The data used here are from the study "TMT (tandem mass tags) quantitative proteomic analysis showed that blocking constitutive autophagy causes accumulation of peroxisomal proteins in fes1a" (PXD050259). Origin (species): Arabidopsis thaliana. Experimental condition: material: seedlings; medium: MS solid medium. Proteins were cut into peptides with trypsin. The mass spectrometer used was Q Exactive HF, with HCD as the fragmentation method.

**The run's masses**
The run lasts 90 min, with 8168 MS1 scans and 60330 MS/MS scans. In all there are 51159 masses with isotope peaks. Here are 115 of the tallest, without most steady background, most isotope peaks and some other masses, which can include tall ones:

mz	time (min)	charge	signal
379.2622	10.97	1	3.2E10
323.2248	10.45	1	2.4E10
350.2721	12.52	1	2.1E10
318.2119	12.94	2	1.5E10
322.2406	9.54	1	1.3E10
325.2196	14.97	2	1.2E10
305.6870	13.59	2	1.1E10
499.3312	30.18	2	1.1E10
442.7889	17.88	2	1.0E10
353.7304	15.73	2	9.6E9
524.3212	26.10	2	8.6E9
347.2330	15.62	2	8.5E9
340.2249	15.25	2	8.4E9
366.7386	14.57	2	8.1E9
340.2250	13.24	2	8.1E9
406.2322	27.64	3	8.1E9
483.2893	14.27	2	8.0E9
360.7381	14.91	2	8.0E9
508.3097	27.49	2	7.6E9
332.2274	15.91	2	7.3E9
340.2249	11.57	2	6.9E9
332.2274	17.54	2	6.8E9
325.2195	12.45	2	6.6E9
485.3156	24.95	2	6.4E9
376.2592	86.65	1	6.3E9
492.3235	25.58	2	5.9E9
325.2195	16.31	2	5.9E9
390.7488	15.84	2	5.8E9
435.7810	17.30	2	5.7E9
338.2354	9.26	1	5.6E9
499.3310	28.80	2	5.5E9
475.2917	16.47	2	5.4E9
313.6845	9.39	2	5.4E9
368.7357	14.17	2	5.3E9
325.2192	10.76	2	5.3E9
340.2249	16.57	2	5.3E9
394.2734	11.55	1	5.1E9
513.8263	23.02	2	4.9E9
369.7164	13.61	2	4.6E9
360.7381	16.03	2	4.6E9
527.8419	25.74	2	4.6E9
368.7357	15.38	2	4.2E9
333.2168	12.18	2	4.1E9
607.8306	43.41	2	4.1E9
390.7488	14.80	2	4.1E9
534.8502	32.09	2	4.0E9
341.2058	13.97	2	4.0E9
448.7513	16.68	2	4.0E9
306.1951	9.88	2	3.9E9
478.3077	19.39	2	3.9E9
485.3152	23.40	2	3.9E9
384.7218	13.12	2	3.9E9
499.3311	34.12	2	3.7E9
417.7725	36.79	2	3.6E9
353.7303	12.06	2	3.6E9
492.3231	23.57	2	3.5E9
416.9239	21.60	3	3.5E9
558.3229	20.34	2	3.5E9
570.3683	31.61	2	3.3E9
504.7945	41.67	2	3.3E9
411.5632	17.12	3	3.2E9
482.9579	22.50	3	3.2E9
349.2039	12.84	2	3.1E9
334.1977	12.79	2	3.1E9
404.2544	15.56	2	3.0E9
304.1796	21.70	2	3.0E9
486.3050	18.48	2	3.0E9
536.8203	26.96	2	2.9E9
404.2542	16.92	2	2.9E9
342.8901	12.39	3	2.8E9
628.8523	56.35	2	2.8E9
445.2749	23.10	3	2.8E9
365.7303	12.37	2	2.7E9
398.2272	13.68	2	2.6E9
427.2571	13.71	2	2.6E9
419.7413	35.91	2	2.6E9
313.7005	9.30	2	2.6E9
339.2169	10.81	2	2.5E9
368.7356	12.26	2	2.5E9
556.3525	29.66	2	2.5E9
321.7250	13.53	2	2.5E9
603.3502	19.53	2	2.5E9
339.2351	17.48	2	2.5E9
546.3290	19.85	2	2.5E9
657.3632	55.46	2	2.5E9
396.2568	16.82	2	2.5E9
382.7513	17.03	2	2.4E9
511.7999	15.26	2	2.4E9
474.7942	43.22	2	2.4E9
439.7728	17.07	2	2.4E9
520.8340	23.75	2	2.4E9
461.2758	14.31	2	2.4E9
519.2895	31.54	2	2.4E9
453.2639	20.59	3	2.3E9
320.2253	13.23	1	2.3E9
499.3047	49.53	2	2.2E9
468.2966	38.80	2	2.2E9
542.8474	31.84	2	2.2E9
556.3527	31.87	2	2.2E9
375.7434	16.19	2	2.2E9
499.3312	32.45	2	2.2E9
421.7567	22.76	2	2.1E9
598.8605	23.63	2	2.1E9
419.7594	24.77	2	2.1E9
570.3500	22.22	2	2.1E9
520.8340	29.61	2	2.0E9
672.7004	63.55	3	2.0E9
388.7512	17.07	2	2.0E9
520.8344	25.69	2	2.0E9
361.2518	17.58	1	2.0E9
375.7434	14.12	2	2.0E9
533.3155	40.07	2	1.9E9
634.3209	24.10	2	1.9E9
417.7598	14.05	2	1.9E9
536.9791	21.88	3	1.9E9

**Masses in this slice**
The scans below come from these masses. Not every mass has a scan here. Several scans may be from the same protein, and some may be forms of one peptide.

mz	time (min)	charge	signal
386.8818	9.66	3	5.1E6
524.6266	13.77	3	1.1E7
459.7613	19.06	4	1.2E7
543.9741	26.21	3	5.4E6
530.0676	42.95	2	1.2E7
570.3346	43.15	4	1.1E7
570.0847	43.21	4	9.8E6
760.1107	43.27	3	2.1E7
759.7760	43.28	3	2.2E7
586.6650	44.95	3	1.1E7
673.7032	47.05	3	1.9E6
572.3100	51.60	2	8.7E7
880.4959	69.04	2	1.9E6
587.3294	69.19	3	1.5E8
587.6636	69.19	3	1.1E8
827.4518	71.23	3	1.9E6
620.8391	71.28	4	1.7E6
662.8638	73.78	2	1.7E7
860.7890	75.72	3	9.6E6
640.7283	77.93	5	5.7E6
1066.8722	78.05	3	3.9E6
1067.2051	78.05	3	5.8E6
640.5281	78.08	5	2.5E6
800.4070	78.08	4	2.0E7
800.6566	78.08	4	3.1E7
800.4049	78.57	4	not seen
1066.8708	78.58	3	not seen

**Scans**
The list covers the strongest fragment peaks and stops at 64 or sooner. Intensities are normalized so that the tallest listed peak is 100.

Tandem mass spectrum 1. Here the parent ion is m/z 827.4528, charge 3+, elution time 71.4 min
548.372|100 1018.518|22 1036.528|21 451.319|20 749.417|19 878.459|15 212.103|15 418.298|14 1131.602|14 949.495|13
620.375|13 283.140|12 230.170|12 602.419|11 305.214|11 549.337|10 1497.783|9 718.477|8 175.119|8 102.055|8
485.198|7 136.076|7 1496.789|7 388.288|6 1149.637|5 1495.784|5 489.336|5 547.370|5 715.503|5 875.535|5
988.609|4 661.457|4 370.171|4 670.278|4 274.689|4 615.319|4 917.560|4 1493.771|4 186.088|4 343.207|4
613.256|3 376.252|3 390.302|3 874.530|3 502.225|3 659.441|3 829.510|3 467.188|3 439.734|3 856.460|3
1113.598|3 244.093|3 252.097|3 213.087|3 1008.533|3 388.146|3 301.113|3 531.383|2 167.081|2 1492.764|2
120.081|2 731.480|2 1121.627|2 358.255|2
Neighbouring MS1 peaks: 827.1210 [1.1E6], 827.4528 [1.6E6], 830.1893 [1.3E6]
Likeliest peptide: [+304.2071]-LMAEEASLPNASDQGLPK[+304.2071] isolated at M+1
Confidence in the match: 98%
From: Protein SWOLLEN 1 (SWO1, F4JP43)
Fragment annotation: 102.055 is imm. E | 186.088 is internal NA | 212.103 is internal PN | 244.093 is internal DQ | 274.689 is y2 2+ | 283.140 is internal PNA | 301.113 is internal DQG | 305.214 is cleaved tag | 370.171 is internal PNAS | 388.146 is internal NASD | 390.302 is a1 | 418.298 is b1 | 451.319 is y1 | 485.198 is internal PNASD | 548.372 is y2 | 549.337 is b2 | 613.256 is internal PNASDQ | 620.375 is b3 | 661.457 is y3 | 718.477 is y4 | 749.417 is b4 | 829.510 is y5-NH3 | 878.459 is b5 | 949.495 is b6 | 1008.533 is a7 | 1018.518 is b7-H2O | 1036.528 is b7 | 1131.602 is b8-H2O

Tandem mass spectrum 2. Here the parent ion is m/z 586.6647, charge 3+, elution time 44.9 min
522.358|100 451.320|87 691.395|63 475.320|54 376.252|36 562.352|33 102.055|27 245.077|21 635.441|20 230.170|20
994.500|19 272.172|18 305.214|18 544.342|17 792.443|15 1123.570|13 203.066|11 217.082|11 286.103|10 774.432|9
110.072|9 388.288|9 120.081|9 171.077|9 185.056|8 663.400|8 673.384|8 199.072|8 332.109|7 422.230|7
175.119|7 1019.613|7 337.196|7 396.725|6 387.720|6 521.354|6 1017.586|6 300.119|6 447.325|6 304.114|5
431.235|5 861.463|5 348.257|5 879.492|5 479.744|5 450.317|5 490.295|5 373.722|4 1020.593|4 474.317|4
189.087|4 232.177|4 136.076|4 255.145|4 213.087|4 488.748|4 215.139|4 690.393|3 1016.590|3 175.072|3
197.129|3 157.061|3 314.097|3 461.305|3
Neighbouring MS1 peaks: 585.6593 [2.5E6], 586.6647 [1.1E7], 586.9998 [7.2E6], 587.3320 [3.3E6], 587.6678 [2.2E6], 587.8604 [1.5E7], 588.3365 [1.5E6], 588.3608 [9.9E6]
Likeliest peptide: [+304.2071]-AVSETSDELAK[+304.2071]
Confidence in the match: 99%
From: Chlorophyll a-b binding protein CP26, chloroplastic (LHCB5, Q9XF89)
Fragment annotation: 102.055 is imm. E | 171.077 is internal TS-H2O | 175.072 is internal SD-CO | 185.056 is internal SD-H2O | 189.087 is internal TS | 199.072 is internal SE-H2O | 203.066 is internal SD | 217.082 is internal SE | 245.077 is internal DE | 286.103 is internal TSD-H2O | 304.114 is internal TSD | 305.214 is cleaved tag | 314.097 is internal SDE-H2O | 332.109 is internal SDE | 348.257 is a1 | 376.252 is b1 | 447.325 is a2 | 451.320 is y1 | 475.320 is b2 | 522.358 is y2 | 544.342 is b3-H2O | 562.352 is b3 | 635.441 is y3 | 663.400 is a4 | 673.384 is b4-H2O | 691.395 is b4 | 774.432 is b5-H2O | 792.443 is b5 | 861.463 is b6-H2O | 879.492 is prec 2+ | 994.500 is b7

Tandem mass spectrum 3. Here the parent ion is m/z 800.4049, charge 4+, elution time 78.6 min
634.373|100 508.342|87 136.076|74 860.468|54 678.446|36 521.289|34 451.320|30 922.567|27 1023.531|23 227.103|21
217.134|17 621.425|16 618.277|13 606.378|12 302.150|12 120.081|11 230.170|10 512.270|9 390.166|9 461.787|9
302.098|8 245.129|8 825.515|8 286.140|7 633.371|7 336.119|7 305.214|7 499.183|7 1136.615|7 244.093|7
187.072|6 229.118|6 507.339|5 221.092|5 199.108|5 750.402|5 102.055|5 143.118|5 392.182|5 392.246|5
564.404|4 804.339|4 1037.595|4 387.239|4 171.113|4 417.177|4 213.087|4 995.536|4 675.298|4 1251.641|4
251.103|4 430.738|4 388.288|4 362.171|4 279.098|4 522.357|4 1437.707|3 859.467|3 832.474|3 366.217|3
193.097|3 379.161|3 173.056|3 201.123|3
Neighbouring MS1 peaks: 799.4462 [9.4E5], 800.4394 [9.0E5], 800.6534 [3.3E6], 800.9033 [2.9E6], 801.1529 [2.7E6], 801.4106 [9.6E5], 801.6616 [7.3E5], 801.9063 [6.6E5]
Likeliest peptide: [+304.2071]-SEIPEYLNGEVAGDYGYDPFGLGK[+304.2071]
Confidence in the match: 99%
From: Chlorophyll a-b binding protein CP26, chloroplastic (LHCB5, Q9XF89)
Fragment annotation: 102.055 is imm. E | 120.081 is imm. F | 136.076 is imm. Y | 143.118 is internal VA-CO | 171.113 is internal VA | 173.056 is internal GD | 187.072 is internal GE | 193.097 is internal YG-CO | 199.108 is internal PE-CO | 201.123 is internal EV-CO | 213.087 is internal DP | 217.134 is internal PF-CO | 221.092 is internal YG | 227.103 is internal PE | 229.118 is internal EV | 244.093 is internal AGD | 245.129 is internal PF | 251.103 is internal DY-CO | 279.098 is internal DY | 286.140 is internal GEV | 302.150 is internal PFG | 305.214 is cleaved tag | 336.119 is internal GDY | 390.166 is internal PEY | 392.246 is b1 | 417.177 is internal DPFG | 451.320 is y1 | 461.787 is y6 2+ | 499.183 is internal DYGY | 508.342 is y2 | 521.289 is b2 | 606.378 is a3 | 621.425 is y3 | 634.373 is b3 | 678.446 is y4 | 825.515 is y5 | 832.474 is a5 | 860.468 is b5 | 922.567 is y6 | 995.536 is a6 | 1023.531 is b6 | 1037.595 is y7 | 1136.615 is b7

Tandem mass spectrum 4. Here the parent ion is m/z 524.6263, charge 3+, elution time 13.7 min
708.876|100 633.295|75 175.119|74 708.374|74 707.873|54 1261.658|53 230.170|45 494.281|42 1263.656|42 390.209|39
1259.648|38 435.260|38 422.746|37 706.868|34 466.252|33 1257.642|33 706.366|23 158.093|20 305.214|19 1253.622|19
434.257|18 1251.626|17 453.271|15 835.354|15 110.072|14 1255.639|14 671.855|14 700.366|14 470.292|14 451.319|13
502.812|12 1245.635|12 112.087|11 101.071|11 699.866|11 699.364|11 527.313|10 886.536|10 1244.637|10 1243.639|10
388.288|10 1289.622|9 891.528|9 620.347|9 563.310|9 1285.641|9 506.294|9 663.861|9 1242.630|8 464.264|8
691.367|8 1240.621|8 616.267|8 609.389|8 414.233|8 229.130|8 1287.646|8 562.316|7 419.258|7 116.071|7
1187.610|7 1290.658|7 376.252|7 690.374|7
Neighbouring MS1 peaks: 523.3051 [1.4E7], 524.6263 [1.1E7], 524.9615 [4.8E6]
Likeliest peptide: [+304.2071]-K[+304.2071]SDNEGSAR
Confidence in the match: 99%
From: Protein SWOLLEN 1 (SWO1, F4JP43)
Fragment annotation: 112.087 is imm. R-NH3 | 158.093 is y1-NH3 | 175.119 is y1 | 229.130 is y2-NH3 | 305.214 is cleaved tag | 390.209 is y4 | 470.292 is b3 2+ | 527.313 is b4 2+ | 616.267 is y6-NH3 | 620.347 is b6 2+ | 633.295 is y6 | 663.861 is b7 2+ | 690.374 is b8-H2O 2+ | 835.354 is y8

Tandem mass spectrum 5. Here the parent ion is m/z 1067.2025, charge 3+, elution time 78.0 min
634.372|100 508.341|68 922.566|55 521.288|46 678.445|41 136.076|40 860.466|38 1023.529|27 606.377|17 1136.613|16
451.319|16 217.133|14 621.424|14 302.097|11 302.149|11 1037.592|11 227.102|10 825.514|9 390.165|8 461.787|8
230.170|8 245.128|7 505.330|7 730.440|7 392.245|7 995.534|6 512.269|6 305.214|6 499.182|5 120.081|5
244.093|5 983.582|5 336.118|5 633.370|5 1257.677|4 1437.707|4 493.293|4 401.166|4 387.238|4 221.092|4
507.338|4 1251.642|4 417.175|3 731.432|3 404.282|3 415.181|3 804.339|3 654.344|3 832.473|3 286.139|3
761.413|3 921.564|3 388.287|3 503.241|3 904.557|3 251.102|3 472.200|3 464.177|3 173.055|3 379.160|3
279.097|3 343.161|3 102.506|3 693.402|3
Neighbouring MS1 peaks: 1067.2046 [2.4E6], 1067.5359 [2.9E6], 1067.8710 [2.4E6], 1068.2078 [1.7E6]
Against scan 3, the neutral mass is about 1.00 Da heavier. The peaks in common include scan 3's y1, y2, y3, y4, y5, y6, y6 2+ and y7.
Likeliest peptide: [+304.2071]-SEIPEYLN[+0.9840]GEVAGDYGYDPFGLGK[+304.2071]
Confidence in the match: 98%
From: Chlorophyll a-b binding protein CP26, chloroplastic (LHCB5, Q9XF89)
Fragment annotation: 120.081 is imm. F | 136.076 is imm. Y | 173.055 is internal N[+0.9840]G | 217.133 is internal PF-CO | 221.092 is internal YG | 227.102 is internal PE | 244.093 is internal AGD | 245.128 is internal PF | 251.102 is internal DY-CO | 279.097 is internal DY | 286.139 is internal LN[+0.9840]G | 302.097 is internal N[+0.9840]GE | 302.149 is internal PFG | 305.214 is cleaved tag | 336.118 is internal GDY | 343.161 is internal VAGD | 390.165 is internal PEY | 392.245 is b1 | 401.166 is internal N[+0.9840]GEV | 415.181 is internal LN[+0.9840]GE | 417.175 is internal DPFG | 451.319 is y1 | 461.787 is y6 2+ | 493.293 is a2 | 499.182 is internal DYGY | 508.341 is y2 | 521.288 is b2 | 606.377 is a3 | 621.424 is y3 | 634.372 is b3 | 678.445 is y4 | 825.514 is y5 | 832.473 is a5 | 860.466 is b5 | 922.566 is y6 | 995.534 is a6 | 1023.529 is b6 | 1037.592 is y7 | 1136.613 is b7 | 1251.642 is b8 | 1257.677 is y9 | 1437.707 is b10

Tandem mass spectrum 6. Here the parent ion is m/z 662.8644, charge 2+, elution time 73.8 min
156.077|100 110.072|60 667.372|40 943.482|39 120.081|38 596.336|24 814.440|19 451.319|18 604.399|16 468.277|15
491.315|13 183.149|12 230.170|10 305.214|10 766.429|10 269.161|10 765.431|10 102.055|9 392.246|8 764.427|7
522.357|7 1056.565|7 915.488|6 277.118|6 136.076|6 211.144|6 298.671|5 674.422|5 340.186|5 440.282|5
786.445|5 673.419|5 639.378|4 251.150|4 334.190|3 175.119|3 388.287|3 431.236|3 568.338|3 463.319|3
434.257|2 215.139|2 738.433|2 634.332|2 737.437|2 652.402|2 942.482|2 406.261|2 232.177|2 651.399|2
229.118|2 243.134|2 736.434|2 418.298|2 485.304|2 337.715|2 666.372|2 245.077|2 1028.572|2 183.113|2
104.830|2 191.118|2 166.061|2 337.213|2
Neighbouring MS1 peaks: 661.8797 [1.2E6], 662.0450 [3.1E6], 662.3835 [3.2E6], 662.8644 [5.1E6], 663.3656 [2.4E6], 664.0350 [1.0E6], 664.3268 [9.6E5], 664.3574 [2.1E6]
Likeliest peptide: [+304.2071]-YQAFELIH
Confidence in the match: 99%
From: Chlorophyll a-b binding protein CP26, chloroplastic (LHCB5, Q9XF89)
Fragment annotation: 102.055 is imm. E | 110.072 is imm. H | 120.081 is imm. F | 136.076 is imm. Y | 156.077 is y1 | 215.139 is internal EL-CO | 243.134 is internal EL | 251.150 is y2-H2O | 269.161 is y2 | 277.118 is internal FE | 305.214 is cleaved tag | 440.282 is a1 | 468.277 is b1 | 568.338 is a2 | 596.336 is b2 | 639.378 is a3 | 667.372 is b3 | 786.445 is a4 | 814.440 is b4 | 915.488 is a5 | 943.482 is b5 | 1028.572 is a6 | 1056.565 is b6

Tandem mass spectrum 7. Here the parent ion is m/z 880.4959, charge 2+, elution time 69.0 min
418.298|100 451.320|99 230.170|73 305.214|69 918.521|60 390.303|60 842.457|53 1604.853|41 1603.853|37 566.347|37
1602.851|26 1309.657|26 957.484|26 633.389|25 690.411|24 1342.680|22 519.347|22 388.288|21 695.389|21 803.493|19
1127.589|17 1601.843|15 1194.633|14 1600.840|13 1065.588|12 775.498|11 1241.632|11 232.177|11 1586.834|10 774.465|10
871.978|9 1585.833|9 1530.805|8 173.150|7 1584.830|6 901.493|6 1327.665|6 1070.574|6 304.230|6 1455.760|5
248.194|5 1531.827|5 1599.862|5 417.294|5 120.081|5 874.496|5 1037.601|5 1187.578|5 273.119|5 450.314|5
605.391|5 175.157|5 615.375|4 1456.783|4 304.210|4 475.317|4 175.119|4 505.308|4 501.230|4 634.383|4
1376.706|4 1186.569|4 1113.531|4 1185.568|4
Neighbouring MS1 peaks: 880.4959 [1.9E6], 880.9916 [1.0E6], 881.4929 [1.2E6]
Likeliest peptide: [+304.2071]-ITNGLDFEDK[+304.2071]
Confidence in the match: 90%
From: Chlorophyll a-b binding protein CP26, chloroplastic (LHCB5, Q9XF89)
Fragment annotation: 120.081 is imm. F | 273.119 is internal TNG | 305.214 is cleaved tag | 390.303 is a1 | 418.298 is b1 | 451.320 is y1 | 519.347 is b2 | 566.347 is y2 | 605.391 is a3 | 615.375 is b3-H2O | 633.389 is b3 | 690.411 is b4 | 695.389 is y3 | 775.498 is a5 | 803.493 is b5 | 842.457 is y4 | 871.978 is prec-NH3 2+ | 901.493 is b6-NH3 | 918.521 is b6 | 957.484 is y5 | 1037.601 is a7 | 1065.588 is b7 | 1070.574 is y6 | 1127.589 is y7 | 1194.633 is b8 | 1241.632 is y8 | 1309.657 is b9 | 1342.680 is y9

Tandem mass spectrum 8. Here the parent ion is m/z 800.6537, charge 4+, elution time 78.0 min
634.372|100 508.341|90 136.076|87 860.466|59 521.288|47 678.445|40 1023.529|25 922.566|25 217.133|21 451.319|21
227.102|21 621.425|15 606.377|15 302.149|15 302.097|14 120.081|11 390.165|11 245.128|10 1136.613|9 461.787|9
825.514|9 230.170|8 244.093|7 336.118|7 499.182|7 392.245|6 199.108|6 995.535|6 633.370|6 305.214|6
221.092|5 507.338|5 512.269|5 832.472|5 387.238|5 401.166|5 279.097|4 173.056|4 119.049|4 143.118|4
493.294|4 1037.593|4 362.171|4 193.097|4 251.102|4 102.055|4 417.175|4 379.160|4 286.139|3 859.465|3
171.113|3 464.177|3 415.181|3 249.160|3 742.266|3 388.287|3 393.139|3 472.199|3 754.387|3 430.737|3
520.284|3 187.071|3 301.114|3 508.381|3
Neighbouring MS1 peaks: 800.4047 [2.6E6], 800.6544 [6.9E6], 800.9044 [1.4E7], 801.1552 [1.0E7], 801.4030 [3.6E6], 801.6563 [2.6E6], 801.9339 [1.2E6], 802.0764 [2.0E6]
Same neutral mass as scan 5, in a different charge state and at about the same time. Shared peaks include scan 5's y1, y2, y3, y4, y5, y6, y6 2+ and y7.
Likeliest peptide: [+304.2071]-SEIPEYLN[+0.9840]GEVAGDYGYDPFGLGK[+304.2071]
Confidence in the match: 85%
From: Chlorophyll a-b binding protein CP26, chloroplastic (LHCB5, Q9XF89)
Fragment annotation: 102.055 is imm. E | 120.081 is imm. F | 136.076 is imm. Y | 143.118 is internal VA-CO | 171.113 is internal VA | 173.056 is internal N[+0.9840]G | 187.071 is internal GE | 193.097 is internal YG-CO | 199.108 is internal PE-CO | 217.133 is internal PF-CO | 221.092 is internal YG | 227.102 is internal PE | 244.093 is internal AGD | 245.128 is internal PF | 251.102 is internal DY-CO | 279.097 is internal DY | 286.139 is internal LN[+0.9840]G | 302.097 is internal N[+0.9840]GE | 302.149 is internal PFG | 305.214 is cleaved tag | 336.118 is internal GDY | 390.165 is internal PEY | 392.245 is b1 | 393.139 is internal GDYG | 401.166 is internal N[+0.9840]GEV | 415.181 is internal LN[+0.9840]GE | 417.175 is internal DPFG | 451.319 is y1 | 461.787 is y6 2+ | 493.294 is a2 | 499.182 is internal DYGY | 508.341 is y2 | 521.288 is b2 | 606.377 is a3 | 621.425 is y3 | 634.372 is b3 | 678.445 is y4 | 825.514 is y5 | 832.472 is a5 | 860.466 is b5 | 922.566 is y6 | 995.535 is a6 | 1023.529 is b6 | 1037.593 is y7 | 1136.613 is b7

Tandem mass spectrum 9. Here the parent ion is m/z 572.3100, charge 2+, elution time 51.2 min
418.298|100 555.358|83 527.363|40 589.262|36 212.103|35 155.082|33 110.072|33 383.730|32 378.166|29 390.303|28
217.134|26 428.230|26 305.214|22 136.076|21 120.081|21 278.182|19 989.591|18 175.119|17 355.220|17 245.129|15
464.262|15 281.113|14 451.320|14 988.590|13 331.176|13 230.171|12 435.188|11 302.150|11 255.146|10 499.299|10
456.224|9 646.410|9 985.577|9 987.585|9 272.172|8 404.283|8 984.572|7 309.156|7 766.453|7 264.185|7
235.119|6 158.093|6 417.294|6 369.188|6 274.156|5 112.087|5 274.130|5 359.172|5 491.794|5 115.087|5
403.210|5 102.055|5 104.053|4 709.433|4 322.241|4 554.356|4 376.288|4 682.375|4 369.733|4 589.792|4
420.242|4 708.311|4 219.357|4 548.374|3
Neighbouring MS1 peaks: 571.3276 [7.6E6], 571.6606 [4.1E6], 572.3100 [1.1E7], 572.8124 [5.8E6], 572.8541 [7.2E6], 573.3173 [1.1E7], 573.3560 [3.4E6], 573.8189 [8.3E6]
Likeliest peptide: [+304.2071]-LHPGGPFD
Confidence in the match: 95%
From: Chlorophyll a-b binding protein CP26, chloroplastic (LHCB5, Q9XF89)
Fragment annotation: 110.072 is imm. H | 120.081 is imm. F | 155.082 is internal PG | 212.103 is internal PGG | 217.134 is internal PF-CO | 235.119 is internal HP | 245.129 is internal PF | 281.113 is y2 | 302.150 is internal GPF | 305.214 is cleaved tag | 309.156 is internal PGGP | 355.220 is b4 2+ | 359.172 is internal GGPF | 378.166 is y3 | 383.730 is b5 2+ | 390.303 is a1 | 418.298 is b1 | 435.188 is y4 | 456.224 is internal PGGPF | 527.363 is a2 | 555.358 is b2 | 589.262 is y6 | 708.311 is y7-H2O | 709.433 is b4 | 766.453 is b5

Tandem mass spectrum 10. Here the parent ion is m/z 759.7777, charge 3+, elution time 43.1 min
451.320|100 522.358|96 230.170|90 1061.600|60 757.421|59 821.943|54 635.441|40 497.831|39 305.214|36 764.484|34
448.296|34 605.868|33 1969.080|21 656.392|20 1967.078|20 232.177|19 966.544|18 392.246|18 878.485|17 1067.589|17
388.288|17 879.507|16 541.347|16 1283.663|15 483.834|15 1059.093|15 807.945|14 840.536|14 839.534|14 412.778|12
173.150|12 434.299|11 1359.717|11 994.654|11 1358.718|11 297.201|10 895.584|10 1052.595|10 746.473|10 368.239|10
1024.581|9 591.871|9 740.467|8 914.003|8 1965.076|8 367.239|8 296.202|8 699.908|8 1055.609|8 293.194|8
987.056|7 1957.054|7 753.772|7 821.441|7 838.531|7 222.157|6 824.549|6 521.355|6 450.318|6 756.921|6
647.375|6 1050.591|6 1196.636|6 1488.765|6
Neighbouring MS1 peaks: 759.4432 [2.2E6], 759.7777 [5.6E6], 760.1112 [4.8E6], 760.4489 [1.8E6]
Compared with scan 2, this peptide measures about 519.34 Da heavier. The peaks in common include scan 2's y1, y2 and y3. Moved by the same mass: that scan's b1 to 895.584 (b3 here), b2 to 994.654 (b4 here).
Likeliest peptide: [+304.2071]-SK[+304.2071]AVSETSDELAK[+304.2071]
Confidence in the match: 99%
From: Chlorophyll a-b binding protein CP26, chloroplastic (LHCB5, Q9XF89)
Fragment annotation: 305.214 is cleaved tag | 392.246 is b1 | 412.778 is b2 2+ | 448.296 is b3 2+ | 451.320 is y1 | 497.831 is b4 2+ | 522.358 is y2 | 541.347 is b5 2+ | 605.868 is b6 2+ | 635.441 is y3 | 656.392 is b7 2+ | 699.908 is b8 2+ | 746.473 is y4-H2O | 753.772 is prec-H2O 3+ | 757.421 is b9 2+ | 764.484 is y4 | 821.943 is b10 2+ | 824.549 is b2 | 878.485 is b11 2+ | 879.507 is y5 | 895.584 is b3 | 914.003 is b12 2+ | 966.544 is y6 | 994.654 is b4 | 1067.589 is y7 | 1196.636 is y8 | 1283.663 is y9

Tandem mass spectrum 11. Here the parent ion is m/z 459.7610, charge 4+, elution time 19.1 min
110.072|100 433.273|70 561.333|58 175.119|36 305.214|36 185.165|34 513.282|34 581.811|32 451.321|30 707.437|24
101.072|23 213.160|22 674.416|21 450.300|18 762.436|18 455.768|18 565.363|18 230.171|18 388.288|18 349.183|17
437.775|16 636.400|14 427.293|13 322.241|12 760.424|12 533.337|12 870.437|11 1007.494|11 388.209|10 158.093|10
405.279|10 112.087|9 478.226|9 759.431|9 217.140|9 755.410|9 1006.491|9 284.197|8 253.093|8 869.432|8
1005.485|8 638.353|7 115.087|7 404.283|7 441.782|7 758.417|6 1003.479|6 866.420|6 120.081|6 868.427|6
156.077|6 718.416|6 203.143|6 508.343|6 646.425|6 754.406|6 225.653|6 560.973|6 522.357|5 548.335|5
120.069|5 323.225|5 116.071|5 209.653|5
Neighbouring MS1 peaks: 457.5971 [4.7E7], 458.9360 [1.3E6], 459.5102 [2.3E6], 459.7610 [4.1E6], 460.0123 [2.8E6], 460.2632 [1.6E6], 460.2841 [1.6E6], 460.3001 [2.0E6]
Likeliest peptide: [+304.2071]-QQLHDK[+304.2071]ESSR
Confidence in the match: 99%
From: Casein kinase II subunit beta-2 (CKB2, P40229)
Fragment annotation: 101.072 is imm. Q | 110.072 is imm. H | 112.087 is imm. R-NH3 | 158.093 is y1-NH3 | 175.119 is y1 | 253.093 is internal HD | 305.214 is cleaved tag | 349.183 is y3 | 388.209 is y7 3+ | 405.279 is a1 | 433.273 is b1 | 455.768 is y5 2+ | 478.226 is y4 | 513.282 is y6 2+ | 533.337 is a2 | 548.335 is internal DK[+304.2071] | 561.333 is b2 | 581.811 is y7 2+ | 638.353 is y8 2+ | 646.425 is a3 | 674.416 is b3

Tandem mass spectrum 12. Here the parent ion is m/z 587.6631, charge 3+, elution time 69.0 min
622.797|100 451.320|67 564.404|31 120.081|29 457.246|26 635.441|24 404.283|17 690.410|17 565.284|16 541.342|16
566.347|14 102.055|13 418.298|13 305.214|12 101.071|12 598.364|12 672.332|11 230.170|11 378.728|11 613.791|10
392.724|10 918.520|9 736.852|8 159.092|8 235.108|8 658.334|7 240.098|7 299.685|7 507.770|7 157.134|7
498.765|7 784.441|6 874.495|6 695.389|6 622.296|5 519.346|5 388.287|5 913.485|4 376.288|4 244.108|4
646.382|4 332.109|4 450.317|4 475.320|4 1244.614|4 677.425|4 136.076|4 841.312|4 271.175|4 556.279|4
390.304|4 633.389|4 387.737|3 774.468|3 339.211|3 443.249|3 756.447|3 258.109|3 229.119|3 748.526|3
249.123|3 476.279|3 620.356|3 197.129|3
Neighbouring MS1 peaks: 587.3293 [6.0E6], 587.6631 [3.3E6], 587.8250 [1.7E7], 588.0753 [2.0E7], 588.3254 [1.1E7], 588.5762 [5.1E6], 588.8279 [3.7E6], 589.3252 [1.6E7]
Likeliest peptide: [+304.2071]-ITNGLDFEDK[+304.2071] isolated at M+1
Confidence in the match: 99%
From: Chlorophyll a-b binding protein CP26, chloroplastic (LHCB5, Q9XF89)
Fragment annotation: 102.055 is imm. E | 120.081 is imm. F | 305.214 is cleaved tag | 390.304 is a1 | 418.298 is b1 | 451.320 is y1 | 519.346 is b2 | 566.347 is y2 | 633.389 is b3 | 690.410 is b4 | 695.389 is y3 | 918.520 is b6

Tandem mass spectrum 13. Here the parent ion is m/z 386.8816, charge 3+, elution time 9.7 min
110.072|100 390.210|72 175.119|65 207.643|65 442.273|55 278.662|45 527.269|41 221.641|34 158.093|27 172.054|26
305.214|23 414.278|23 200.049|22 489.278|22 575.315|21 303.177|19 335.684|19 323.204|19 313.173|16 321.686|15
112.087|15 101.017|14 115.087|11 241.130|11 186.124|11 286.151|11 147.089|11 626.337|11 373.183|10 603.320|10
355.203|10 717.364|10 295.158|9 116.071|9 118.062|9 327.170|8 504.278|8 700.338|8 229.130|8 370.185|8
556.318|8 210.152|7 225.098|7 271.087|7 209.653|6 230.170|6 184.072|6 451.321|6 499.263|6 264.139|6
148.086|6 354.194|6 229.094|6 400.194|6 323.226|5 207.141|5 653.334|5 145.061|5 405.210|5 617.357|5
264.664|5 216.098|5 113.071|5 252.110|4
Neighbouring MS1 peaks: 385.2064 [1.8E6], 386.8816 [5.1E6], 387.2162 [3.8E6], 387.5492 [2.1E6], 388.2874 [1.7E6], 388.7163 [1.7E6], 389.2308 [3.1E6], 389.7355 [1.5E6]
Likeliest peptide: [+304.2071]-HNNVSGAR
Confidence in the match: 99%
From: Pentatricopeptide repeat-containing protein At4g31850, chloroplastic (PGR3, Q9SZ52)
Fragment annotation: 110.072 is imm. H | 112.087 is imm. R-NH3 | 145.061 is internal SG | 158.093 is y1-NH3 | 175.119 is y1 | 216.098 is internal SGA | 221.641 is b1 2+ | 229.094 is internal NN | 229.130 is y2-NH3 | 278.662 is b2 2+ | 286.151 is y3-NH3 | 303.177 is y3 | 305.214 is cleaved tag | 327.170 is b3-NH3 2+ | 335.684 is b3 2+ | 373.183 is y4-NH3 | 390.210 is y4 | 414.278 is a1 | 442.273 is b1 | 489.278 is y5 | 556.318 is b2 | 603.320 is y6 | 653.334 is b3-NH3 | 700.338 is y7-NH3 | 717.364 is y7

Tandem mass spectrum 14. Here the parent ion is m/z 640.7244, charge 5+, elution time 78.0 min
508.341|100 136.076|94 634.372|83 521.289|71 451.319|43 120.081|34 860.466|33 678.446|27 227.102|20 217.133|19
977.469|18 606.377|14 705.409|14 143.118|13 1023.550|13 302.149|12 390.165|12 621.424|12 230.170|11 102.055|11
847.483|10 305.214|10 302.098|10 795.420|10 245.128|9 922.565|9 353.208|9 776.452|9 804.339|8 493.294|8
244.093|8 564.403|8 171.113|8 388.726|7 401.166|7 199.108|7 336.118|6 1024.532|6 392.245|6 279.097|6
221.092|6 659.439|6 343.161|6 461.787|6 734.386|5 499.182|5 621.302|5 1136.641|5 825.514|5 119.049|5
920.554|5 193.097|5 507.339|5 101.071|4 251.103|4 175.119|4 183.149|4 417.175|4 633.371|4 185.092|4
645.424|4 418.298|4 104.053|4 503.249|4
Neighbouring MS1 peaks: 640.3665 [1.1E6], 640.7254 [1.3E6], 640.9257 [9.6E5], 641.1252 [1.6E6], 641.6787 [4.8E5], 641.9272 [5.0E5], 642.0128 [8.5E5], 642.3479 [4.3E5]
Same neutral mass as scan 5, in a different charge state and at about the same time. Shared peaks include scan 5's b5, y1, y2, y3, y4, y5, y6 and y6 2+.
Likeliest peptide: [+304.2071]-SEIPEYLN[+0.9840]GEVAGDYGYDPFGLGK[+304.2071]
Confidence in the match: 90%
From: Chlorophyll a-b binding protein CP26, chloroplastic (LHCB5, Q9XF89)
Fragment annotation: 102.055 is imm. E | 120.081 is imm. F | 136.076 is imm. Y | 143.118 is internal VA-CO | 171.113 is internal VA | 193.097 is internal YG-CO | 199.108 is internal PE-CO | 217.133 is internal PF-CO | 221.092 is internal YG | 227.102 is internal PE | 244.093 is internal AGD | 245.128 is internal PF | 251.103 is internal DY-CO | 279.097 is internal DY | 302.098 is internal N[+0.9840]GE | 302.149 is internal PFG | 305.214 is cleaved tag | 336.118 is internal GDY | 343.161 is internal VAGD | 390.165 is internal PEY | 392.245 is b1 | 401.166 is internal N[+0.9840]GEV | 417.175 is internal DPFG | 451.319 is y1 | 461.787 is y6 2+ | 493.294 is a2 | 499.182 is internal DYGY | 503.249 is internal IPEY | 508.341 is y2 | 521.289 is b2 | 606.377 is a3 | 621.424 is y3 | 634.372 is b3 | 678.446 is y4 | 825.514 is y5 | 860.466 is b5 | 922.565 is y6

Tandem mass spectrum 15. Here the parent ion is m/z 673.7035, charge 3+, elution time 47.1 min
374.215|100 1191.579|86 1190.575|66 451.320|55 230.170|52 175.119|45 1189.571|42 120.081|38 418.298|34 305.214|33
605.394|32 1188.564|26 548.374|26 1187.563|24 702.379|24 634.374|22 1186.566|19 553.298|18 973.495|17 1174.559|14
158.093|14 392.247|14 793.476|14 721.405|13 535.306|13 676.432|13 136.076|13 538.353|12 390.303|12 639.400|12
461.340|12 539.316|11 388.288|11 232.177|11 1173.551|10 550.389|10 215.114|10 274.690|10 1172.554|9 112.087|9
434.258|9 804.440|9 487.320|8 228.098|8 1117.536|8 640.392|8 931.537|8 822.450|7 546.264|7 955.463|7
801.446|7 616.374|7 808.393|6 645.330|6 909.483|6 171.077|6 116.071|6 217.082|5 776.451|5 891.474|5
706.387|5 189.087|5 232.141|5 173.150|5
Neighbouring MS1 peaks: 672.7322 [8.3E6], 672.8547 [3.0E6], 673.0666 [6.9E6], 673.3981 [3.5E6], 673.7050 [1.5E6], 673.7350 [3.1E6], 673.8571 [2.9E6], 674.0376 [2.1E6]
Likeliest peptide: [+304.2071]-ETVSTSEGTFAGPK[+304.2071]
Confidence in the match: 99%
From: Protein SWOLLEN 1 (SWO1, F4JP43)
Fragment annotation: 120.081 is imm. F | 274.690 is y2 2+ | 305.214 is cleaved tag | 434.258 is b1 | 451.320 is y1 | 535.306 is b2 | 548.374 is y2 | 605.394 is y3 | 634.374 is b3 | 676.432 is y4 | 721.405 is b4 | 804.440 is b5-H2O | 822.450 is b5 | 891.474 is b6-H2O | 909.483 is b6
Apparently also in the isolation window: [+304.2071]-SFYVGDAAGR/2 at m/z 673.86, with 175.119 is y1 | 232.141 is y2 | 374.215 is y4 | 539.316 is b2 | 546.264 is y6 | 645.330 is y7 | 702.379 is b3 | 801.446 is b4 | 808.393 is y8 | 955.463 is y9 | 973.495 is b6

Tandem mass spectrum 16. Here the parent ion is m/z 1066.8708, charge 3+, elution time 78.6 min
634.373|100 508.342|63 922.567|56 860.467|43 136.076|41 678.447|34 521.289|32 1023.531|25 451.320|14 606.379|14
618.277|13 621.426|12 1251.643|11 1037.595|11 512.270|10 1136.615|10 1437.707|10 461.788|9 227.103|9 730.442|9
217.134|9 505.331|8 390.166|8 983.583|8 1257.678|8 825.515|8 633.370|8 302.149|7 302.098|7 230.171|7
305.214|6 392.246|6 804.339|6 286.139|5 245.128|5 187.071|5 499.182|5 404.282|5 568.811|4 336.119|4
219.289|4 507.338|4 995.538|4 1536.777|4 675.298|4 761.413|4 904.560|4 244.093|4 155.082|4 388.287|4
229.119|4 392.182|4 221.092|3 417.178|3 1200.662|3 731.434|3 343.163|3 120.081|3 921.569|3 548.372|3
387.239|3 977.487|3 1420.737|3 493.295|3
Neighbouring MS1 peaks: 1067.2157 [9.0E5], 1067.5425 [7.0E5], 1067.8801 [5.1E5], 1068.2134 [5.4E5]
Same neutral mass as scan 3, at another charge and at about the same time. The peaks in common include that scan's y1, y2, y3, y4, y5, y6, y6 2+ and y7.
Likeliest peptide: [+304.2071]-SEIPEYLNGEVAGDYGYDPFGLGK[+304.2071]
Confidence in the match: 99%
From: Chlorophyll a-b binding protein CP26, chloroplastic (LHCB5, Q9XF89)
Fragment annotation: 120.081 is imm. F | 136.076 is imm. Y | 187.071 is internal GE | 217.134 is internal PF-CO | 221.092 is internal YG | 227.103 is internal PE | 229.119 is internal EV | 244.093 is internal AGD | 245.128 is internal PF | 286.139 is internal GEV | 302.149 is internal PFG | 305.214 is cleaved tag | 336.119 is internal GDY | 343.163 is internal VAGD | 390.166 is internal PEY | 392.246 is b1 | 417.178 is internal DPFG | 451.320 is y1 | 461.788 is y6 2+ | 493.295 is a2 | 499.182 is internal DYGY | 508.342 is y2 | 521.289 is b2 | 606.379 is a3 | 621.426 is y3 | 634.373 is b3 | 678.447 is y4 | 825.515 is y5 | 860.467 is b5 | 922.567 is y6 | 995.538 is a6 | 1023.531 is b6 | 1037.595 is y7 | 1136.615 is b7 | 1200.662 is y8 | 1257.678 is y9 | 1420.737 is y10

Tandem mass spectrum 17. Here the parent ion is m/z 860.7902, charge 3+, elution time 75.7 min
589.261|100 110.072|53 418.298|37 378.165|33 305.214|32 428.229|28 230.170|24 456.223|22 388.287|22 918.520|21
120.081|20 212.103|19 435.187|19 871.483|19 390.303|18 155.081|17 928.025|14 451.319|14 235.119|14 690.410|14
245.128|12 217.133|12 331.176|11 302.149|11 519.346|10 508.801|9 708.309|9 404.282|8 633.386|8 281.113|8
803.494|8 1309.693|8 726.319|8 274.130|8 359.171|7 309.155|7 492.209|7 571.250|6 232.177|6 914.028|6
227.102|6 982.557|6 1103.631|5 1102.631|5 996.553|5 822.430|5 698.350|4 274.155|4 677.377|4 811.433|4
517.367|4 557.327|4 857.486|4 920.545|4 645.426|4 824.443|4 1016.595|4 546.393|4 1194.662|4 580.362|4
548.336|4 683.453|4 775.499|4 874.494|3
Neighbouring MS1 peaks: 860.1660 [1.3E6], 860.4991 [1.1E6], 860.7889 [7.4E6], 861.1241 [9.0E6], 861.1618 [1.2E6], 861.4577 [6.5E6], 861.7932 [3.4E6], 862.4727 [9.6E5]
Relative to scan 7, the neutral mass is about 820.37 Da heavier. The peaks in common include that scan's b1, b2, b3, b4, b5 and b6.
Likeliest peptide: [+304.2071]-ITNGLDFEDK[+304.2071]LHPGGPFD
Confidence in the match: 99%
From: Chlorophyll a-b binding protein CP26, chloroplastic (LHCB5, Q9XF89)
Fragment annotation: 110.072 is imm. H | 120.081 is imm. F | 155.081 is internal PG | 212.103 is internal PGG | 217.133 is internal PF-CO | 235.119 is internal HP | 245.128 is internal PF | 281.113 is y2 | 302.149 is internal GPF | 305.214 is cleaved tag | 309.155 is internal PGGP | 359.171 is internal GGPF | 378.165 is y3 | 390.303 is a1 | 418.298 is b1 | 435.187 is y4 | 456.223 is internal PGGPF | 492.209 is y5 | 519.346 is b2 | 546.393 is internal K[+304.2071]L | 548.336 is internal DK[+304.2071] | 571.250 is y6-H2O | 589.261 is y6 | 633.386 is b3 | 677.377 is internal EDK[+304.2071] | 683.453 is internal K[+304.2071]LH | 690.410 is b4 | 708.309 is y7-H2O | 726.319 is y7 | 775.499 is a5 | 803.494 is b5 | 824.443 is internal FEDK[+304.2071] | 871.483 is b10 2+ | 918.520 is b6 | 928.025 is b11 2+ | 996.553 is b12 2+

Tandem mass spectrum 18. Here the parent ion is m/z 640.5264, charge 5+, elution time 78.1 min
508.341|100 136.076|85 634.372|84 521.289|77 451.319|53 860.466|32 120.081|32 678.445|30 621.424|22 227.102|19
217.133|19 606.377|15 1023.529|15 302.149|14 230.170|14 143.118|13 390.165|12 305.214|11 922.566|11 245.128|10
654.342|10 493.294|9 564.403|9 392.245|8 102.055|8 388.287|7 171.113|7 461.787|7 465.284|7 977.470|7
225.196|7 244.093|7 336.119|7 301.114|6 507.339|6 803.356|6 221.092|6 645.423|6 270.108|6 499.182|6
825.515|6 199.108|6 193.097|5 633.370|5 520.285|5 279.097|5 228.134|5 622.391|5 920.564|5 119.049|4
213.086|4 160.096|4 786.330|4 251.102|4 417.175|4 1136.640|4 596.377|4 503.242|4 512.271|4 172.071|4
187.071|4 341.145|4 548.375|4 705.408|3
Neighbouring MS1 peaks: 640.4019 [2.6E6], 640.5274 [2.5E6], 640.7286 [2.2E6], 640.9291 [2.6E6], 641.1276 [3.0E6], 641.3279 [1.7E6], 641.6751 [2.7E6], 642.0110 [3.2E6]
The same neutral mass as scan 16, in a different charge state and at about the same time. The peaks in common include scan 16's b6, y1, y2, y3, y4, y5, y6 and y6 2+.
Likeliest peptide: [+304.2071]-SEIPEYLNGEVAGDYGYDPFGLGK[+304.2071]
Confidence in the match: 90%
From: Chlorophyll a-b binding protein CP26, chloroplastic (LHCB5, Q9XF89)
Fragment annotation: 102.055 is imm. E | 120.081 is imm. F | 136.076 is imm. Y | 143.118 is internal VA-CO | 171.113 is internal VA | 172.071 is internal NG | 187.071 is internal GE | 193.097 is internal YG-CO | 199.108 is internal PE-CO | 213.086 is internal DP | 217.133 is internal PF-CO | 221.092 is internal YG | 227.102 is internal PE | 228.134 is internal LN | 244.093 is internal AGD | 245.128 is internal PF | 251.102 is internal DY-CO | 279.097 is internal DY | 301.114 is internal NGE | 302.149 is internal PFG | 305.214 is cleaved tag | 336.119 is internal GDY | 390.165 is internal PEY | 392.245 is b1 | 417.175 is internal DPFG | 451.319 is y1 | 461.787 is y6 2+ | 493.294 is a2 | 499.182 is internal DYGY | 508.341 is y2 | 521.289 is b2 | 606.377 is a3 | 621.424 is y3 | 634.372 is b3 | 678.445 is y4 | 825.515 is y5 | 860.466 is b5 | 922.566 is y6 | 1023.529 is b6

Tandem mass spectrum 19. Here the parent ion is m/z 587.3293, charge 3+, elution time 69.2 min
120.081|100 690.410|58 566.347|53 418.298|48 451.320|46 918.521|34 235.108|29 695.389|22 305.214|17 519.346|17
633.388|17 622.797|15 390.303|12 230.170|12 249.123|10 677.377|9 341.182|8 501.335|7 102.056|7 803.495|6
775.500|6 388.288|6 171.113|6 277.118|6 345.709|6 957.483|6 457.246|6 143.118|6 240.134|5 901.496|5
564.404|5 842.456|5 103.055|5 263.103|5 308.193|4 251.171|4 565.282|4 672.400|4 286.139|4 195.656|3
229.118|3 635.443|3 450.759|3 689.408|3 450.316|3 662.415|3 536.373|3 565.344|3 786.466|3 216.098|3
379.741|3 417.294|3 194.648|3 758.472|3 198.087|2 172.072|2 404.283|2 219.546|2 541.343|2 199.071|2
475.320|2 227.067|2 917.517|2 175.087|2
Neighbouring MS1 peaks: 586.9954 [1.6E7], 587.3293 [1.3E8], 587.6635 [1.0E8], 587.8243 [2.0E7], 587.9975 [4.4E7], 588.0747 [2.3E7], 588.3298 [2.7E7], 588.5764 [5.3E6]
The same neutral mass as scan 7, at another charge and at about the same time. Recurring here: scan 7's b4, b5, b6, y1, y2, y3, y4 and y5.
Likeliest peptide: [+304.2071]-ITNGLDFEDK[+304.2071]
Confidence in the match: 99%
From: Chlorophyll a-b binding protein CP26, chloroplastic (LHCB5, Q9XF89)
Fragment annotation: 102.056 is imm. E | 120.081 is imm. F | 143.118 is internal GL-CO | 171.113 is internal GL | 172.072 is internal NG | 198.087 is internal TN-H2O | 216.098 is internal TN | 229.118 is internal LD | 235.108 is internal DF-CO | 249.123 is internal FE-CO | 263.103 is internal DF | 277.118 is internal FE | 286.139 is internal GLD | 305.214 is cleaved tag | 390.303 is a1 | 418.298 is b1 | 451.320 is y1 | 501.335 is b2-H2O | 519.346 is b2 | 566.347 is y2 | 633.388 is b3 | 662.415 is a4 | 672.400 is b4-H2O | 677.377 is y3-H2O | 690.410 is b4 | 695.389 is y3 | 775.500 is a5 | 786.466 is b5-NH3 | 803.495 is b5 | 842.456 is y4 | 901.496 is b6-NH3 | 918.521 is b6 | 957.483 is y5

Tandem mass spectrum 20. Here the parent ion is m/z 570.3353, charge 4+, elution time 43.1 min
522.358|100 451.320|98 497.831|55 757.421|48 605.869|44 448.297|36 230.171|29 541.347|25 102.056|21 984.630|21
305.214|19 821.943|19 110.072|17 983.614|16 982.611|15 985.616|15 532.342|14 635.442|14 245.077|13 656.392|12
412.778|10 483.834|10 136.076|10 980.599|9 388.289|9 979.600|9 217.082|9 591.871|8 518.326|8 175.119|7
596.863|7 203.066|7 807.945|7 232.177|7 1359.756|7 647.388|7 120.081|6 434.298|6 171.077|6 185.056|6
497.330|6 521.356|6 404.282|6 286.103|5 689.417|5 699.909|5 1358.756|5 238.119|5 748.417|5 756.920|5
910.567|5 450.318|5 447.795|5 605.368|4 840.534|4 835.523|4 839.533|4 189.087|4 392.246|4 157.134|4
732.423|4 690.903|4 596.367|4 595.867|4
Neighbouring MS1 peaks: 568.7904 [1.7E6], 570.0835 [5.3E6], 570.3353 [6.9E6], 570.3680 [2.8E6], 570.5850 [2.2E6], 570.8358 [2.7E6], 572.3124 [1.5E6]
Likeliest peptide: [+304.2071]-SK[+304.2071]AVSETSDELAK[+304.2071] isolated at M+1
Confidence in the match: 99%
From: Chlorophyll a-b binding protein CP26, chloroplastic (LHCB5, Q9XF89)
Fragment annotation: 102.056 is imm. E | 171.077 is internal TS-H2O | 185.056 is internal SD-H2O | 189.087 is internal TS | 203.066 is internal SD | 217.082 is internal SE | 245.077 is internal DE | 305.214 is cleaved tag | 392.246 is b1 | 412.778 is b2 2+ | 434.298 is y1-NH3 | 448.297 is b3 2+ | 451.320 is y1 | 497.831 is b4 2+ | 522.358 is y2 | 532.342 is b5-H2O 2+ | 541.347 is b5 2+ | 596.863 is b6-H2O 2+ | 605.869 is b6 2+ | 635.442 is y3 | 647.388 is b7-H2O 2+ | 656.392 is b7 2+ | 690.903 is b8-H2O 2+ | 699.909 is b8 2+ | 748.417 is b9-H2O 2+ | 757.421 is b9 2+ | 821.943 is b10 2+

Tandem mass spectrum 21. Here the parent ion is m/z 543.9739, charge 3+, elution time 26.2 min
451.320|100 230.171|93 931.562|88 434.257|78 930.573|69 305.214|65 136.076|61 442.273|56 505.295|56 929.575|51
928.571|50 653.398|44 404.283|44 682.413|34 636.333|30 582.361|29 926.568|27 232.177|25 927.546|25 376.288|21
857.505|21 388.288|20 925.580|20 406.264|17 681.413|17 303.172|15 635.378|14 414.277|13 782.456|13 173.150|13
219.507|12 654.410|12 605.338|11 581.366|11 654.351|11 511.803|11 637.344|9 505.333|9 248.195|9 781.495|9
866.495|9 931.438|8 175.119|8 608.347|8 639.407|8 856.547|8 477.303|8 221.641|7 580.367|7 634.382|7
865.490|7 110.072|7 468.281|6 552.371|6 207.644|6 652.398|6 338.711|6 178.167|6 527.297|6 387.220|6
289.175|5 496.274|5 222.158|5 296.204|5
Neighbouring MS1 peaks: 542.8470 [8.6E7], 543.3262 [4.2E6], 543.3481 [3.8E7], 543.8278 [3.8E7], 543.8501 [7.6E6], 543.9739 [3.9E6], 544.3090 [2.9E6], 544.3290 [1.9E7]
Likeliest peptide: [+304.2071]-HYVSEASTK[+304.2071]
Confidence in the match: 95%
From: Protein SWOLLEN 1 (SWO1, F4JP43)
Fragment annotation: 110.072 is imm. H | 136.076 is imm. Y | 221.641 is b1 2+ | 303.172 is b2 2+ | 305.214 is cleaved tag | 387.220 is b4-H2O 2+ | 414.277 is a1 | 442.273 is b1 | 451.320 is y1 | 552.371 is y2 | 605.338 is b2 | 639.407 is y3

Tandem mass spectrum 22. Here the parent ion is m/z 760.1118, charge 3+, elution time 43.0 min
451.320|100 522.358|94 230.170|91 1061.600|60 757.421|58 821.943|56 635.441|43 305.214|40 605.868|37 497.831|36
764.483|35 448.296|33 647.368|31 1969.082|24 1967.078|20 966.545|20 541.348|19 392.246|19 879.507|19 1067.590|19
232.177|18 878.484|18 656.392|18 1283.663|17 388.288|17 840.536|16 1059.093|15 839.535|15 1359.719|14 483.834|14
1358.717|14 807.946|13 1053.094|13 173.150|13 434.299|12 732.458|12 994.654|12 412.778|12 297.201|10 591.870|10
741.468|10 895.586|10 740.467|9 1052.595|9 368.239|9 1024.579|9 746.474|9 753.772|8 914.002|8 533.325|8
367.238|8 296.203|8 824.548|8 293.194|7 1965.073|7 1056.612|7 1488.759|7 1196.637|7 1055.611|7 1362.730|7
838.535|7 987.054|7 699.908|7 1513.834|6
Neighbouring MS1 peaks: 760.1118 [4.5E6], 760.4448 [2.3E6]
Likeliest peptide: [+304.2071]-SK[+304.2071]AVSETSDELAK[+304.2071] isolated at M+1
Confidence in the match: 99%
From: Chlorophyll a-b binding protein CP26, chloroplastic (LHCB5, Q9XF89)
Fragment annotation: 305.214 is cleaved tag | 392.246 is b1 | 412.778 is b2 2+ | 448.296 is b3 2+ | 451.320 is y1 | 497.831 is b4 2+ | 522.358 is y2 | 541.348 is b5 2+ | 605.868 is b6 2+ | 635.441 is y3 | 656.392 is b7 2+ | 699.908 is b8 2+ | 746.474 is y4-H2O | 753.772 is prec-H2O 3+ | 757.421 is b9 2+ | 764.483 is y4 | 821.943 is b10 2+ | 824.548 is b2 | 878.484 is b11 2+ | 879.507 is y5 | 895.586 is b3 | 914.002 is b12 2+ | 966.545 is y6 | 994.654 is b4 | 1067.590 is y7 | 1196.637 is y8 | 1283.663 is y9 | 1513.834 is b9

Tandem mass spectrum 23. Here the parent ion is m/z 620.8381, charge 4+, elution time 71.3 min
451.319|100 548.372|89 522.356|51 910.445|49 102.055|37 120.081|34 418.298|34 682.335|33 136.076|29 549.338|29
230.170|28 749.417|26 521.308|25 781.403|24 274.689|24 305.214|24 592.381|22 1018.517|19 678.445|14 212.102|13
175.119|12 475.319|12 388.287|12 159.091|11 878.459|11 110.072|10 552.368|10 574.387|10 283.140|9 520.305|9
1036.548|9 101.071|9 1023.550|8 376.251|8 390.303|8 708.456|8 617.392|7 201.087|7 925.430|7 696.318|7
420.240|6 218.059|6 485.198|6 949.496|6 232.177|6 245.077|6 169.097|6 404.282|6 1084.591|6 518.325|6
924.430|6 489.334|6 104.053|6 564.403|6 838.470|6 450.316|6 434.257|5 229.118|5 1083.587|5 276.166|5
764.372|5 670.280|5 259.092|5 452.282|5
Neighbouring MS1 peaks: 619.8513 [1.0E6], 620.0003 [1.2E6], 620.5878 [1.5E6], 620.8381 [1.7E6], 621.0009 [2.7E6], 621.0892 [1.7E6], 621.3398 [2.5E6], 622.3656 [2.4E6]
Likeliest peptide: [+304.2071]-LMAEEASLPNASDQGLPK[+304.2071] isolated at M+1
Confidence in the match: 45%
Alternatives: [+304.2071]-LMAEEASLPN[+0.9840]ASDQGLPK[+304.2071] [35%]; [+304.2071]-LMAEEASLPNASDQ[+0.9840]GLPK[+304.2071] [10%]
The 1 Da shift has two readings: isotope or deamidation.
From: Protein SWOLLEN 1 (SWO1, F4JP43)
Fragment annotation for the first candidate: 101.071 is imm. Q | 102.055 is imm. E | 104.053 is imm. M | 274.689 is y2 2+ | 283.140 is internal PNA | 305.214 is cleaved tag | 390.303 is a1 | 418.298 is b1 | 451.319 is y1 | 485.198 is internal PNASD | 548.372 is y2 | 549.338 is b2 | 592.381 is a3 | 749.417 is b4 | 878.459 is b5 | 949.496 is b6 | 1018.517 is b7-H2O

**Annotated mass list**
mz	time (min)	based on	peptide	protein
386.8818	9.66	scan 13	[+304.2071]-HNNVSGAR	PGR3
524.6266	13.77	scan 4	[+304.2071]-K[+304.2071]SDNEGSAR	SWO1
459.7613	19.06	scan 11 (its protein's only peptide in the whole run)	[+304.2071]-QQLHDK[+304.2071]ESSR	CKB2 (rests on one peptide)
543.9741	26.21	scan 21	[+304.2071]-HYVSEASTK[+304.2071]	SWO1
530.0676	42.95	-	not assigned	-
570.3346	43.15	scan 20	[+304.2071]-SK[+304.2071]AVSETSDELAK[+304.2071] isolated at M+1	LHCB5
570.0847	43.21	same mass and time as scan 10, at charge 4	[+304.2071]-SK[+304.2071]AVSETSDELAK[+304.2071]	LHCB5
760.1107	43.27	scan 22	[+304.2071]-SK[+304.2071]AVSETSDELAK[+304.2071] isolated at M+1	LHCB5
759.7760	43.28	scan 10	[+304.2071]-SK[+304.2071]AVSETSDELAK[+304.2071]	LHCB5
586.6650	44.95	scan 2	[+304.2071]-AVSETSDELAK[+304.2071]	LHCB5
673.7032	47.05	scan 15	[+304.2071]-ETVSTSEGTFAGPK[+304.2071]	SWO1
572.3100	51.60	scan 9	[+304.2071]-LHPGGPFD	LHCB5
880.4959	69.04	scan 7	[+304.2071]-ITNGLDFEDK[+304.2071]	LHCB5
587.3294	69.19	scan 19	[+304.2071]-ITNGLDFEDK[+304.2071]	LHCB5
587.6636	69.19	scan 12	[+304.2071]-ITNGLDFEDK[+304.2071] isolated at M+1	LHCB5
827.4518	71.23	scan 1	[+304.2071]-LMAEEASLPNASDQGLPK[+304.2071] isolated at M+1	SWO1
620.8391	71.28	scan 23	[+304.2071]-LMAEEASLPNASDQGLPK[+304.2071] isolated at M+1 (uncertain)	SWO1
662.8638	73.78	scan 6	[+304.2071]-YQAFELIH	LHCB5
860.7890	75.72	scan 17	[+304.2071]-ITNGLDFEDK[+304.2071]LHPGGPFD	LHCB5
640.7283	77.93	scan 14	[+304.2071]-SEIPEYLN[+0.9840]GEVAGDYGYDPFGLGK[+304.2071]	LHCB5
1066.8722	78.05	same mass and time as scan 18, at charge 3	[+304.2071]-SEIPEYLNGEVAGDYGYDPFGLGK[+304.2071]	LHCB5
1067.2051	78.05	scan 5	[+304.2071]-SEIPEYLN[+0.9840]GEVAGDYGYDPFGLGK[+304.2071]	LHCB5
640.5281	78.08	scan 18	[+304.2071]-SEIPEYLNGEVAGDYGYDPFGLGK[+304.2071]	LHCB5
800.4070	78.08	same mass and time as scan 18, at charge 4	[+304.2071]-SEIPEYLNGEVAGDYGYDPFGLGK[+304.2071]	LHCB5
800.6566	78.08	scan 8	[+304.2071]-SEIPEYLN[+0.9840]GEVAGDYGYDPFGLGK[+304.2071]	LHCB5
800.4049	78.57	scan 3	[+304.2071]-SEIPEYLNGEVAGDYGYDPFGLGK[+304.2071]	LHCB5
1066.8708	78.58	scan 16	[+304.2071]-SEIPEYLNGEVAGDYGYDPFGLGK[+304.2071]	LHCB5

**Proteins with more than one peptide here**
- Scans 1, 4, 15, 21 and 23: 4 peptides of Protein SWOLLEN 1 (SWO1, F4JP43). These scans cover residues 461-469, 1360-1377, 1491-1504 and 1837-1845 of its 2037 residues.
- Scans 2, 3, 5, 6, 7, 8, 9, 10, 12, 14, 16, 17, 18, 19, 20 and 22: 7 peptides of Chlorophyll a-b binding protein CP26, chloroplastic (LHCB5, Q9XF89). These scans cover residues 49-61, 79-102, 110-117 and 190-207 of its 280 residues.